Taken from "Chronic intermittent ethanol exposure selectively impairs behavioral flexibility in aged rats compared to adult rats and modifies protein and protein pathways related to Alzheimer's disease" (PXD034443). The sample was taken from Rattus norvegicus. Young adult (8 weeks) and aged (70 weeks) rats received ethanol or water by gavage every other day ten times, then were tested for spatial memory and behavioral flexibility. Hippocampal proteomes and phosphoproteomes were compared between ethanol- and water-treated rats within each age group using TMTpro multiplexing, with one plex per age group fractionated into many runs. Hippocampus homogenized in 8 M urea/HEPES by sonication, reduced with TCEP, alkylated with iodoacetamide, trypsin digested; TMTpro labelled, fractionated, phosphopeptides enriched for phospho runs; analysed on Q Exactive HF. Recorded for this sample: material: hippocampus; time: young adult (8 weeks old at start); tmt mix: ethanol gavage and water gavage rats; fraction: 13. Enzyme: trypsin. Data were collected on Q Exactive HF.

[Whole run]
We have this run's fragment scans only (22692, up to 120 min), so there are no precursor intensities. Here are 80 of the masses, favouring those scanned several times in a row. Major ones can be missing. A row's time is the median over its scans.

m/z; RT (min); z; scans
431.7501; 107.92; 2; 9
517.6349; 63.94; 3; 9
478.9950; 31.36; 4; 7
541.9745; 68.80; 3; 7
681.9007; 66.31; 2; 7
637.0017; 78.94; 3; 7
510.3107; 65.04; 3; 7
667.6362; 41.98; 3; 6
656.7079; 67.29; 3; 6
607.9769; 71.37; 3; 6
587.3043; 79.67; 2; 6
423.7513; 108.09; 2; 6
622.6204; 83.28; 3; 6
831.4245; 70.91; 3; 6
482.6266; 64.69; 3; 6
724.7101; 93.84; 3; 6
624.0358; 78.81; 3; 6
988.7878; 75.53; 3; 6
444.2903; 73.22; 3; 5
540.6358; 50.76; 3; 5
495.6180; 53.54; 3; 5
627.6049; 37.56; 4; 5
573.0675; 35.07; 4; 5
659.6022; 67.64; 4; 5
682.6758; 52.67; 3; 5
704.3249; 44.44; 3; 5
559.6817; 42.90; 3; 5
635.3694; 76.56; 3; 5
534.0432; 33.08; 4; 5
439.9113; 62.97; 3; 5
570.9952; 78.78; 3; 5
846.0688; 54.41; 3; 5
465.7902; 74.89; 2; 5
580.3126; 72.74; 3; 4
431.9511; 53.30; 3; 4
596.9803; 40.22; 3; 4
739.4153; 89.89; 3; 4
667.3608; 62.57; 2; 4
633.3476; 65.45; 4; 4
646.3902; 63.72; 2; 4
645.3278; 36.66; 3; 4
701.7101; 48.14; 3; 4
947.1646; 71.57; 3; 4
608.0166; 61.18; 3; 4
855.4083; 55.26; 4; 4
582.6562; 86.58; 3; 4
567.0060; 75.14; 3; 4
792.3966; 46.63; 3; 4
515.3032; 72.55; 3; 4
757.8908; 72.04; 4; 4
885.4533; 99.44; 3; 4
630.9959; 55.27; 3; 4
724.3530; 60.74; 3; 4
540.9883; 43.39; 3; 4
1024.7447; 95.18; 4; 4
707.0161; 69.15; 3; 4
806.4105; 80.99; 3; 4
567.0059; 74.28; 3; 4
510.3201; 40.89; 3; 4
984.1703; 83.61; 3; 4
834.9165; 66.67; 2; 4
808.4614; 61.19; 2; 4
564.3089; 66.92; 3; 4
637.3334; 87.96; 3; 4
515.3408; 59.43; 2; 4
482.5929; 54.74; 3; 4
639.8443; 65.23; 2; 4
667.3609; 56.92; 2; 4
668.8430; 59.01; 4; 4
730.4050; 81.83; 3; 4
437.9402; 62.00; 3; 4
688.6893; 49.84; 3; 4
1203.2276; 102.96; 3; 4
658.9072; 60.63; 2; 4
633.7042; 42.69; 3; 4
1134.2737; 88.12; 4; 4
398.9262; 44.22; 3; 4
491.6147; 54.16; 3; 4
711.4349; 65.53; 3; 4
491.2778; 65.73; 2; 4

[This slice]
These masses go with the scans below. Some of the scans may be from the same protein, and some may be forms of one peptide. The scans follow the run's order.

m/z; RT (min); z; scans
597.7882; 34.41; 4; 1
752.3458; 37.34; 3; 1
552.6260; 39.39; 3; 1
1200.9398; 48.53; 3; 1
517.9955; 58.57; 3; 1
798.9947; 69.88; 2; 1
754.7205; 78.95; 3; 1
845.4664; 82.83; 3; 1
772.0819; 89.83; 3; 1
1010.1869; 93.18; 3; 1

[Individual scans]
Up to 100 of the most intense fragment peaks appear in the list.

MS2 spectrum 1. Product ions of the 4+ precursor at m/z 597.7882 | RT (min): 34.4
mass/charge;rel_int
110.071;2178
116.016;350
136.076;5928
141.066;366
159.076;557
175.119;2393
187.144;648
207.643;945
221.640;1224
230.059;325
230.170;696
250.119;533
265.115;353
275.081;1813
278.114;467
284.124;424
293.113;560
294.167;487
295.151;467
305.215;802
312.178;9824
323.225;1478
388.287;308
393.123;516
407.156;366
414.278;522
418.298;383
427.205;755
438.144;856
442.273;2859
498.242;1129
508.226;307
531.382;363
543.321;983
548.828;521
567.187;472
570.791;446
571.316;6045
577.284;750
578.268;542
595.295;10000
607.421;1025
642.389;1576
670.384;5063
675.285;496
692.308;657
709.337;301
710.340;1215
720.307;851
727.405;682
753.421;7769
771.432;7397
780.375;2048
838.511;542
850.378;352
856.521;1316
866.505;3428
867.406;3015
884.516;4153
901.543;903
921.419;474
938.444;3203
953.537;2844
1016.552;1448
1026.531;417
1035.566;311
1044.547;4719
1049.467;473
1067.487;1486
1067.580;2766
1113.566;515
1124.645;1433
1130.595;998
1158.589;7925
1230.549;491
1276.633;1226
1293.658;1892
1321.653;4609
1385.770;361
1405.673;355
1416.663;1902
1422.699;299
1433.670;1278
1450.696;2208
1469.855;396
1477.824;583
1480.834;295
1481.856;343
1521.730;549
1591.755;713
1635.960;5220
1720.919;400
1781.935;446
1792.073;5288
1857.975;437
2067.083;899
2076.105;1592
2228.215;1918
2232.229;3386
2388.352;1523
Possible peptides:
1. (tmtpro)-HEVTIC(cam)NYEASANPADHR, 99%
Source protein: PITH domain-containing protein 1 (Pithd1, A0A8I6AJ04)
Marked peaks:
175.12 y1
312.18 y2
427.21 y3
498.24 y4
595.30 y5
709.34 y6
780.38 y7
867.41 y8
938.44 y9
1067.49 y10
1230.55 y11
442.27 b1
221.64 b1^2
571.32 b2
670.38 b3
771.43 b4
884.52 b5
1044.55 b6
1158.59 b7
1321.65 b8
1450.70 b9
1521.73 b10
294.17 y2-H2O
295.15 y2-NH3
577.28 y5-H2O
578.27 y5-NH3
692.31 y6-NH3
850.38 y8-NH3
921.42 y9-NH3
1049.47 y10-H2O
753.42 b4-H2O
866.51 b5-H2O
1026.53 b6-H2O
570.79 b7-H2O^2
1433.67 b9-NH3
414.28 a1
543.32 a2
642.39 a3
856.52 a5
1016.55 a6
1130.60 a7
1293.66 a8
1422.70 a9
141.07 int. AS-H2O
159.08 int. AS
250.12 int. NY-CO
275.08 int. C(cam)N
278.11 int. NY
284.12 int. PAD
293.11 int. YE
407.16 int. NYE
438.14 int. C(cam)NY
567.19 int. C(cam)NYE
110.07 imm H
136.08 imm Y
305.22 whole tag

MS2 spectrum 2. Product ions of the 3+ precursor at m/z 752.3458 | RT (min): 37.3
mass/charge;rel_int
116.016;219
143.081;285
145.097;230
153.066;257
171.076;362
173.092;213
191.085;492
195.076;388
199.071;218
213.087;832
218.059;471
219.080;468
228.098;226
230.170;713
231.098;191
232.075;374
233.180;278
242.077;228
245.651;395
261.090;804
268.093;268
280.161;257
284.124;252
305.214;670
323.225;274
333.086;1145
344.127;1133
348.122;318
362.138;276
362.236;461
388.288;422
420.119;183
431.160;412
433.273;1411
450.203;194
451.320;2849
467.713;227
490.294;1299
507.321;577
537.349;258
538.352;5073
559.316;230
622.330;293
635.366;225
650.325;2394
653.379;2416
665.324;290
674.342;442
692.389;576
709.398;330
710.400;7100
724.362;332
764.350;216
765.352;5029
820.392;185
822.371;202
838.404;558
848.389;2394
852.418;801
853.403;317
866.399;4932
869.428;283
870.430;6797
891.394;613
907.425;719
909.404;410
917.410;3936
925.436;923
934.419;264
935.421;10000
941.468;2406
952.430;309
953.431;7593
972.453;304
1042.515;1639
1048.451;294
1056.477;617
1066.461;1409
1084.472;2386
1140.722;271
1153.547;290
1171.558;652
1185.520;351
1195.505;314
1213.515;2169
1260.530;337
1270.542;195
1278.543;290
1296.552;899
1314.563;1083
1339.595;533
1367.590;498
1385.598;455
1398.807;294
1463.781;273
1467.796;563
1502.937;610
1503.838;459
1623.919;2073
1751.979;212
Possible peptides:
1. (tmtpro)-GAGC(cam)DTSMETAC(cam)GDSK(tmtpro), 99%
Source protein: Teneurin transmembrane protein 4 (Tenm4, A0ABK0LJN5)
Marked peaks:
451.32 y1
538.35 y2
653.38 y3
710.40 y4
870.43 y5
941.47 y6
1042.52 y7
1171.56 y8
362.24 b1
433.27 b2
490.29 b3
650.33 b4
765.35 b5
866.40 b6
953.43 b7
1084.47 b8
1213.52 b9
1314.56 b10
1385.60 b11
635.37 y3-H2O
692.39 y4-H2O
852.42 y5-H2O
853.40 y5-NH3
1153.55 y8-H2O
848.39 b6-H2O
935.42 b7-H2O
1066.46 b8-H2O
1195.51 b9-H2O
1296.55 b10-H2O
1367.59 b11-H2O
622.33 a4
838.40 a6
925.44 a7
1056.48 a8
1185.52 a9
145.10 int. TA-CO
173.09 int. TA
191.09 int. SM-CO
213.09 int. ET-H2O
218.06 int. GC(cam)
219.08 int. SM
231.10 int. ET
232.08 int. AC(cam)
261.09 int. ME
333.09 int. GC(cam)D
344.13 int. MET-H2O
348.12 int. SME
362.14 int. MET
420.12 int. C(cam)GDS
305.21 whole tag

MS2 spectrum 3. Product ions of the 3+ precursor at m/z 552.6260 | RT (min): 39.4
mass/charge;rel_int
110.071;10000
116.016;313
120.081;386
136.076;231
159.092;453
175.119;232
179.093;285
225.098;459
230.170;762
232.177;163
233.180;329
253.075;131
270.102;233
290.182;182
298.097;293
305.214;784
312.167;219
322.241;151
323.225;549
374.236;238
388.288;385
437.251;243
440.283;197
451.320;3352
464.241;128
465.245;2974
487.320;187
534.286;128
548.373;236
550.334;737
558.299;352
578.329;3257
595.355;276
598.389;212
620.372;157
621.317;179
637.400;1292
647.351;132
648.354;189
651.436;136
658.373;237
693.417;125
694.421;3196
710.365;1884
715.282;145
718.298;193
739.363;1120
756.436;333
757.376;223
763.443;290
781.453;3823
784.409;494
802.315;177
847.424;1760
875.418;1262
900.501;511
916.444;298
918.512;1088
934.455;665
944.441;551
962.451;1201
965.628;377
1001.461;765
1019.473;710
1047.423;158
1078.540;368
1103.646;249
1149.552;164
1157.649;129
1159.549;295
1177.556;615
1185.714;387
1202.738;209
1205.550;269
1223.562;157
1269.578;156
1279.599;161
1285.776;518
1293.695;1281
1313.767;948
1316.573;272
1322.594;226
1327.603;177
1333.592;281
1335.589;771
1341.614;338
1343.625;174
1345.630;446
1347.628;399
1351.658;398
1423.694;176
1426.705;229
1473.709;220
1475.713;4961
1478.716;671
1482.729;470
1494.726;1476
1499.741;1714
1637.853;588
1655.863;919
Possible peptides:
1. (tmtpro)-C(cam)LC(cam)HSGWK(tmtpro), 99%
Source protein: Teneurin transmembrane protein 4 (Tenm4, A0ABK0LJN5)
Marked peaks:
451.32 y1
637.40 y2
694.42 y3
781.45 y4
918.51 y5
1078.54 y6
465.25 b1
578.33 b2
875.42 b4
962.45 b5
1019.47 b6
1205.55 b7
620.37 y2-NH3
763.44 y4-H2O
900.50 y5-H2O
944.44 b5-H2O
1001.46 b6-H2O
437.25 a1
550.33 a2
710.37 a3
847.42 a4
934.46 a5
1177.56 a7
1655.86 p
225.10 int. HS
270.10 int. C(cam)H-CO
298.10 int. C(cam)H
110.07 imm H
159.09 imm W
305.21 whole tag

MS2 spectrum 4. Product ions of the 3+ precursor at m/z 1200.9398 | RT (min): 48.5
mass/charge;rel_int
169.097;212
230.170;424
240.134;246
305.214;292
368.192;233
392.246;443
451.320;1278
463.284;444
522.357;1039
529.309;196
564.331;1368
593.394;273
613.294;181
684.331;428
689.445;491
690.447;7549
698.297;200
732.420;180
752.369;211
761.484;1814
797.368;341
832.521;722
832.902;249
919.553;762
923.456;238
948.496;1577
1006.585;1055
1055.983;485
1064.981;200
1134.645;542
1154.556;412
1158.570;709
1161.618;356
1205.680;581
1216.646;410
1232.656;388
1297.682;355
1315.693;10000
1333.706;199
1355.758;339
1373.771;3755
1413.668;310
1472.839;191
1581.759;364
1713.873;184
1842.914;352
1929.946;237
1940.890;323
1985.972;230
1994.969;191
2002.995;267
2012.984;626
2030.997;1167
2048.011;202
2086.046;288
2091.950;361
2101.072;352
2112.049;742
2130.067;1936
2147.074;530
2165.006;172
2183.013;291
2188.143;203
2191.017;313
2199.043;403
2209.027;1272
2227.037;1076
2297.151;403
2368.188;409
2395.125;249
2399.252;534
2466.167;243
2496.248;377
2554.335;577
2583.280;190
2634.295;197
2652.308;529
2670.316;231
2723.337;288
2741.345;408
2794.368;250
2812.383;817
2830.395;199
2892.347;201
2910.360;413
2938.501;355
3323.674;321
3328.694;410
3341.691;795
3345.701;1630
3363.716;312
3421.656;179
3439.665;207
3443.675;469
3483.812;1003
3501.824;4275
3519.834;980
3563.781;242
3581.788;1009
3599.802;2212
Possible peptides:
1. (tmtpro)-SATPATDGRAT(ph)PATEESTVPAAQSSAAPAAK(tmtpro), 95%
Source protein: CaM kinase-like vesicle-associated protein (Camkv, Q63092)
Marked peaks:
451.32 y1
522.36 y2
593.39 y3
690.45 y4
761.48 y5
832.52 y6
919.55 y7
1006.59 y8
1134.65 y9
1205.68 y10
1373.77 y12
1472.84 y13
2188.14 y20
392.25 b1
463.28 b2
564.33 b3
732.42 b5
948.50 b7
1161.62 b9
1232.66 b10
1413.67 b11
1581.76 b13
1940.89 b16
1064.98 b18^2
1355.76 y12-H2O
1315.69 b11-H3PO4
832.90 b14-H2O^2
1713.87 b15-H3PO4
1842.91 b16-H3PO4
1929.95 b17-H3PO4
2031.00 b18-H3PO4
1055.98 b18-H2O^2
2130.07 b19-H3PO4
169.10 int. PA
240.13 int. PAA
368.19 int. PAAQ
305.21 whole tag

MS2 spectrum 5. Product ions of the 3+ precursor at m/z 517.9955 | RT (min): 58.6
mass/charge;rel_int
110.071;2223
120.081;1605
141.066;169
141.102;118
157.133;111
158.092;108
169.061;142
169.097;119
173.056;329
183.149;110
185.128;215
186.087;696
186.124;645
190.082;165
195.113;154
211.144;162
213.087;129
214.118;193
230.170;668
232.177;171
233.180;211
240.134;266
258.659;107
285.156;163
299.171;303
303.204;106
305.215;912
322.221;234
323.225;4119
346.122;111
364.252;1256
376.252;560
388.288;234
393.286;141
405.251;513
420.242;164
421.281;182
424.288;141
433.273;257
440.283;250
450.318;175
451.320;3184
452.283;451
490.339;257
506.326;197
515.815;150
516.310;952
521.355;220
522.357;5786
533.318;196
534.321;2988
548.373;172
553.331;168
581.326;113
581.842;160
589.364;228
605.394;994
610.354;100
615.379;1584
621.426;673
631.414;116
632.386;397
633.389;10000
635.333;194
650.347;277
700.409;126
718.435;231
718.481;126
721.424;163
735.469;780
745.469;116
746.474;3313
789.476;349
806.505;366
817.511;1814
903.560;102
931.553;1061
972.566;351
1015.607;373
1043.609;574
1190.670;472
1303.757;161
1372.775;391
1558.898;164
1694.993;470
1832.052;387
Possible peptides:
1. (tmtpro)-AGTVIANVAK(tmtpro), 99%
Source protein: Protocadherin-19 (Pcdh19, A0A0G2K8I5)
Marked peaks:
451.32 y1
522.36 y2
621.43 y3
735.47 y4
806.51 y5
376.25 b1
433.27 b2
534.32 b3
633.39 b4
746.47 b5
817.51 b6
931.55 b7
718.44 y4-NH3
789.48 y5-NH3
516.31 b3-H2O
615.38 b4-H2O
506.33 a3
605.39 a4
718.48 a5
903.56 a7
157.13 int. IA-CO
158.09 int. AN-CO
185.13 int. IA
186.09 int. AN
186.12 int. NV-CO
214.12 int. NV
285.16 int. ANV
299.17 int. IAN
305.22 whole tag

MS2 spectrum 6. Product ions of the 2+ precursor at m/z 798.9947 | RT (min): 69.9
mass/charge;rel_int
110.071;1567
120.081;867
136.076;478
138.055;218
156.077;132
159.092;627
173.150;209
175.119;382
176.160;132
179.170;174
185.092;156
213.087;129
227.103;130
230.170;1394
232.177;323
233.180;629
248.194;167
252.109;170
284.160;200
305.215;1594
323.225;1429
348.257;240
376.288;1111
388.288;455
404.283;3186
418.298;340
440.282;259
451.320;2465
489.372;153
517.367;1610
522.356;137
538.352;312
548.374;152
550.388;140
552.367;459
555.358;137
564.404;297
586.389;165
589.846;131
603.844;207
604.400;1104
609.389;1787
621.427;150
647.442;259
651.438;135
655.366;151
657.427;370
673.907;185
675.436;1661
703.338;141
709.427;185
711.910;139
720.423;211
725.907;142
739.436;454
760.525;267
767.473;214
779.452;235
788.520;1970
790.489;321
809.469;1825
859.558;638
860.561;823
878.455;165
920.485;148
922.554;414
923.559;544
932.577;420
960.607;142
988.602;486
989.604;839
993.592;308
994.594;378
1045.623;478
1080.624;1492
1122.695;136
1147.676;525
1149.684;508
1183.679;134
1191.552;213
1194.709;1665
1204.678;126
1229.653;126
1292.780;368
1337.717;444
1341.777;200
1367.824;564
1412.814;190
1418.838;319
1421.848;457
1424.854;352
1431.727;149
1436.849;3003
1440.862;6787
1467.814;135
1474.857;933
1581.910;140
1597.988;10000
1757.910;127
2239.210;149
Possible peptides:
1. (tmtpro)-VISALAEGTK(tmtpro), 99%
Source protein: Kinesin heavy chain isoform 5C (Kif5c, P56536) (or a close relative)
Marked peaks:
451.32 y1
552.37 y2
609.39 y3
809.47 y5
922.55 y6
993.59 y7
1080.62 y8
404.28 b1
517.37 b2
604.40 b3
675.44 b4
788.52 b5
859.56 b6
988.60 b7
1045.62 b8
720.42 y4-H2O
586.39 b3-H2O
657.43 b4-H2O
376.29 a1
489.37 a2
647.44 a4
760.53 a5
960.61 a7
790.49 p-NH3^2
305.22 whole tag
994.59 y7 13C

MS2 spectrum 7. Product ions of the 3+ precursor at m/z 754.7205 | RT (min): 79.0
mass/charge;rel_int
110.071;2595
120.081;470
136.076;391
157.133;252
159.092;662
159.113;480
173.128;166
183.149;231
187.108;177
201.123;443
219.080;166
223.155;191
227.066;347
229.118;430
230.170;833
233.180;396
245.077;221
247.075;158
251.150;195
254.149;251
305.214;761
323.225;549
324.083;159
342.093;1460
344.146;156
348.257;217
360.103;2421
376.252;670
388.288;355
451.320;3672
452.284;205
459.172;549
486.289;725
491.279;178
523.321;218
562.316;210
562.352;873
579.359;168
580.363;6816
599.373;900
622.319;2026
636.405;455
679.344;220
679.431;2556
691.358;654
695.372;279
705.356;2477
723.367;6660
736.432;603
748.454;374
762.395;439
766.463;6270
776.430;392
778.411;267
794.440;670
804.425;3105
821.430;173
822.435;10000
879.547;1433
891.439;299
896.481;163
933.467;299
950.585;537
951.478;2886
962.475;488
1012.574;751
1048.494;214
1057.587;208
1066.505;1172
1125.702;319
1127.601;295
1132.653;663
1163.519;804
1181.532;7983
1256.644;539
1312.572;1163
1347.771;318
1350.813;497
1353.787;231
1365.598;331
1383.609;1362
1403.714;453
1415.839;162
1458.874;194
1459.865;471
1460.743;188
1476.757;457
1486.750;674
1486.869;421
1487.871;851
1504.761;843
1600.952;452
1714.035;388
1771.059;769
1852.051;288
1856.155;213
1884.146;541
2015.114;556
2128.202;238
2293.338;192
Possible peptides:
1. (tmtpro)-AMDTVEDDMAISVEK(tmtpro), 99%
Source protein: Squalene synthase (Fdft1, Q02769)
Marked peaks:
451.32 y1
580.36 y2
679.43 y3
766.46 y4
879.55 y5
950.59 y6
376.25 b1
622.32 b3
723.37 b4
822.44 b5
951.48 b6
1066.51 b7
1181.53 b8
1312.57 b9
1383.61 b10
562.35 y2-H2O
748.45 y4-H2O
705.36 b4-H2O
804.43 b5-H2O
933.47 b6-H2O
1048.49 b7-H2O
1163.52 b8-H2O
1365.60 b10-H2O
348.26 a1
695.37 a4
794.44 a5
159.11 int. SV-CO
173.13 int. TV-CO
187.11 int. SV
201.12 int. TV
219.08 int. MD-CO
227.07 int. ED-H2O
229.12 int. VE
245.08 int. ED
247.08 int. MD
342.09 int. EDD-H2O
344.15 int. VED
360.10 int. EDD
459.17 int. VEDD
305.21 whole tag

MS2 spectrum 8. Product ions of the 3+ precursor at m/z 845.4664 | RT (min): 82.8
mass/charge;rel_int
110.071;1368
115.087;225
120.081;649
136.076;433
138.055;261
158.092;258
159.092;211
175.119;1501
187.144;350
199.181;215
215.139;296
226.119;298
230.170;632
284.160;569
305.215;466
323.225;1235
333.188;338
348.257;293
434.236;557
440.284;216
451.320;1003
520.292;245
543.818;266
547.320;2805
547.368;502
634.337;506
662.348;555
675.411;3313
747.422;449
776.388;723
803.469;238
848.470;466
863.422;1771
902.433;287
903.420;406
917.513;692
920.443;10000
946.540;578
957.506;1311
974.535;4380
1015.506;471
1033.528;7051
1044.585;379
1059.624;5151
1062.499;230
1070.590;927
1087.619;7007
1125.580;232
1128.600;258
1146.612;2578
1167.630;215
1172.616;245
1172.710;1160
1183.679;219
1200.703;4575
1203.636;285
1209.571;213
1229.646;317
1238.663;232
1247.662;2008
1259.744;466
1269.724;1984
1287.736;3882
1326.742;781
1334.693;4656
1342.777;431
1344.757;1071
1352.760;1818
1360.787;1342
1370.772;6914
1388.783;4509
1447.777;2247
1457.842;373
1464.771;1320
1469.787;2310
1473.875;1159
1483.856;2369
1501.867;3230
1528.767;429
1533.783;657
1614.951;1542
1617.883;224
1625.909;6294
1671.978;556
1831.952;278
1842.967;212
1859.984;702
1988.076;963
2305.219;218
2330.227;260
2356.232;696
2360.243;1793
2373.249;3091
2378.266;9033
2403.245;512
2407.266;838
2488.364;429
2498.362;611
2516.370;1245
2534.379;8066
Possible peptides:
1. (tmtpro)-RVDQNGIISTLLGSNDLTSAR, 99%
Source protein: Teneurin transmembrane protein 4 (Tenm4, A0ABK0LJN5)
Marked peaks:
175.12 y1
333.19 y3
434.24 y4
547.32 y5
662.35 y6
776.39 y7
863.42 y8
920.44 y9
1033.53 y10
1146.61 y11
1247.66 y12
1334.69 y13
1447.78 y14
1617.88 y16
1859.98 y18
675.41 b3
803.47 b4
917.51 b5
974.54 b6
1087.62 b7
1200.70 b8
1287.74 b9
1388.78 b10
1501.87 b11
1614.95 b12
1671.98 b13
1988.08 b16
158.09 y1-NH3
902.43 y9-H2O
903.42 y9-NH3
1128.60 y11-H2O
1229.65 y12-H2O
1842.97 y18-NH3
957.51 b6-NH3
1070.59 b7-NH3
1183.68 b8-NH3
1269.72 b9-H2O
1370.77 b10-H2O
1483.86 b11-H2O
946.54 a6
1059.62 a7
1172.71 a8
1259.74 a9
1360.79 a10
1473.88 a11
2534.38 p
187.14 int. TL-CO
215.14 int. TL
305.22 whole tag

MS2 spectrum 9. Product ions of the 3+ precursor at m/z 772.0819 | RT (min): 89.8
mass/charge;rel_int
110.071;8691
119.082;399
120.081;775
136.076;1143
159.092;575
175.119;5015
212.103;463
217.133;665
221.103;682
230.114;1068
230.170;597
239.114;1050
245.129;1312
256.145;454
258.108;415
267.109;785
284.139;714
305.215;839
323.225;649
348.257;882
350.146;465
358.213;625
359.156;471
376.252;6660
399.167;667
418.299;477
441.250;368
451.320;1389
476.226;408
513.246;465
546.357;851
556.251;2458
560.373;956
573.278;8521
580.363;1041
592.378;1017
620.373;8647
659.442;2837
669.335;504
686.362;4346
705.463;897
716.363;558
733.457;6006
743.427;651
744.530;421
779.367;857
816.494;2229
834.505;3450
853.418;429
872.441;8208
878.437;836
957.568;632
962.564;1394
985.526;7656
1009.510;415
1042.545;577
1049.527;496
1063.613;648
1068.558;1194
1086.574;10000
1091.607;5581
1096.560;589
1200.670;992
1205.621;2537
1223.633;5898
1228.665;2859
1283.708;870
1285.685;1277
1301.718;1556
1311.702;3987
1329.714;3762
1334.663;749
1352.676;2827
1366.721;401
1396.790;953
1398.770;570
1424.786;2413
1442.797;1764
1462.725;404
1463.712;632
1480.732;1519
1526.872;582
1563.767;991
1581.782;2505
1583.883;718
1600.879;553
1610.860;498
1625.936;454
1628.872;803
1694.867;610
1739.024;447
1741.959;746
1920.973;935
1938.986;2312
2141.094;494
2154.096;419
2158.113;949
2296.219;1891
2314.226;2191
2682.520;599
Possible peptides:
1. (tmtpro)-APFITQEHTLWLPWDR, 99%
Source protein: Teneurin transmembrane protein 4 (Tenm4, A0ABK0LJN5)
Marked peaks:
175.12 y1
476.23 y3
573.28 y4
686.36 y5
872.44 y6
985.53 y7
1086.57 y8
1223.63 y9
1352.68 y10
1480.73 y11
1581.78 y12
1694.87 y13
1938.99 y15
376.25 b1
620.37 b3
733.46 b4
834.51 b5
962.56 b6
1091.61 b7
1228.67 b8
1329.71 b9
1442.80 b10
1628.87 b11
1741.96 b12
556.25 y4-NH3
669.34 y5-NH3
1068.56 y8-H2O
1205.62 y9-H2O
1334.66 y10-H2O
1462.73 y11-H2O
1463.71 y11-NH3
1563.77 y12-H2O
1920.97 y15-H2O
816.49 b5-H2O
1311.70 b9-H2O
1424.79 b10-H2O
1610.86 b11-H2O
348.26 a1
592.38 a3
705.46 a4
1063.61 a7
1200.67 a8
1301.72 a9
1600.88 a11
2314.23 p
212.10 int. TQ-H2O
217.13 int. PF-CO
221.10 int. HT-H2O
230.11 int. TQ
239.11 int. HT
245.13 int. PF
256.15 int. PW-CO
258.11 int. QE
267.11 int. EH
284.14 int. PW
358.21 int. PFI
359.16 int. TQE
399.17 int. PWD
716.36 int. PFITQE
110.07 imm H
120.08 imm F
159.09 imm W
305.22 whole tag

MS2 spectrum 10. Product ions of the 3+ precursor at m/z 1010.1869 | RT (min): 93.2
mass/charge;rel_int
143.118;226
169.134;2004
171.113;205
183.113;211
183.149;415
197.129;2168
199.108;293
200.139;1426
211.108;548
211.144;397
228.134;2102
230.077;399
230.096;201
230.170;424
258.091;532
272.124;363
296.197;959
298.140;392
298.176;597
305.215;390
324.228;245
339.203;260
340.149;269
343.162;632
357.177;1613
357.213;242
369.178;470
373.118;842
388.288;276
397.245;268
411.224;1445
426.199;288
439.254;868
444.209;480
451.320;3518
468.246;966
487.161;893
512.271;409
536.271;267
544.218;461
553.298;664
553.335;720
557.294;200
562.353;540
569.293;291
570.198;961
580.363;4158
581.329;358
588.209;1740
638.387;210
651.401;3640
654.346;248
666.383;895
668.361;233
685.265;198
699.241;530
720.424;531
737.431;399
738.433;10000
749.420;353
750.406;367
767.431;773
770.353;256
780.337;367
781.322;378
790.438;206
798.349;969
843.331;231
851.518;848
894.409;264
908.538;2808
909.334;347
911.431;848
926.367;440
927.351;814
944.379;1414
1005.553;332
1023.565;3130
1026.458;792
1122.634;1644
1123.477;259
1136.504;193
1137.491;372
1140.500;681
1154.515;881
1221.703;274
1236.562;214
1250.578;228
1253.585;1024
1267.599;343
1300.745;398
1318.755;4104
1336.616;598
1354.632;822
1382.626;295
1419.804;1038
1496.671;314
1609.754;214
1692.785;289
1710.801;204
Possible peptides:
1. NLEPC(cam)DNTPIIDNITPVVDGISAEK(tmtpro), 99%
Source protein: Kinesin heavy chain isoform 5C (Kif5c, P56536)
Marked peaks:
451.32 y1
580.36 y2
651.40 y3
738.43 y4
851.52 y5
908.54 y6
1023.57 y7
1122.63 y8
1221.70 y9
1318.76 y10
1419.80 y11
228.13 b2
357.18 b3
843.33 b7
944.38 b8
1154.52 b10
1267.60 b11
1382.63 b12
1496.67 b13
1609.75 b14
1710.80 b15
562.35 y2-H2O
720.42 y4-H2O
1005.55 y7-H2O
1300.75 y10-H2O
211.11 b2-NH3
340.15 b3-NH3
926.37 b8-H2O
927.35 b8-NH3
1136.50 b10-H2O
1137.49 b10-NH3
1250.58 b11-NH3
1692.79 b15-H2O
200.14 a2
1354.63 a12
143.12 int. GI-CO
169.13 int. PV-CO
171.11 int. GI
183.15 int. PI-CO
197.13 int. PV
199.11 int. TP
211.14 int. PI
230.08 int. DN
230.10 int. PC(cam)-CO
258.09 int. PC(cam)
272.12 int. VDG
296.20 int. PVV
298.18 int. TPV
324.23 int. PII
343.16 int. IDN
373.12 int. PC(cam)D
397.25 int. TPVV
411.22 int. PVVD
439.25 int. PIID
444.21 int. DNIT
468.25 int. PVVDG
487.16 int. PC(cam)DN
553.30 int. PIIDN
581.33 int. PVVDGI
588.21 int. PC(cam)DNT
666.38 int. PIIDNI
685.27 int. PC(cam)DNTP
305.22 whole tag

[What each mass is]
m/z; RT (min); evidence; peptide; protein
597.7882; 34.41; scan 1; (tmtpro)-HEVTIC(cam)NYEASANPADHR; Pithd1
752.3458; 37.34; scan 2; (tmtpro)-GAGC(cam)DTSMETAC(cam)GDSK(tmtpro); Tenm4
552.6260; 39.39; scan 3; (tmtpro)-C(cam)LC(cam)HSGWK(tmtpro); Tenm4
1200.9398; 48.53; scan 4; (tmtpro)-SATPATDGRAT(ph)PATEESTVPAAQSSAAPAAK(tmtpro); Camkv
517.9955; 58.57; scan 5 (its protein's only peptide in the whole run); (tmtpro)-AGTVIANVAK(tmtpro); Pcdh19 (rests on one peptide)
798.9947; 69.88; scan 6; (tmtpro)-VISALAEGTK(tmtpro); Kif5c (or a close relative)
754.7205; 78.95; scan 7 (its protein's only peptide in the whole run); (tmtpro)-AMDTVEDDMAISVEK(tmtpro); Fdft1 (rests on one peptide)
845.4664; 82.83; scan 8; (tmtpro)-RVDQNGIISTLLGSNDLTSAR; Tenm4
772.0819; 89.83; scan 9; (tmtpro)-APFITQEHTLWLPWDR; Tenm4
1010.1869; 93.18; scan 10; NLEPC(cam)DNTPIIDNITPVVDGISAEK(tmtpro); Kif5c

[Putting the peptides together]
- Scans 2, 3, 8 and 9: 4 peptides of Teneurin transmembrane protein 4 (Tenm4, A0ABK0LJN5). These scans cover residues 707-714, 922-937, 1072-1087 and 1466-1486 of its 2864 residues.
- Scans 6 and 10: 2 peptides of Kinesin heavy chain isoform 5C (Kif5c, P56536). These scans cover residues 265-274 and 389-413 of its 955 residues. 1 of the peptides could also come from a close relative.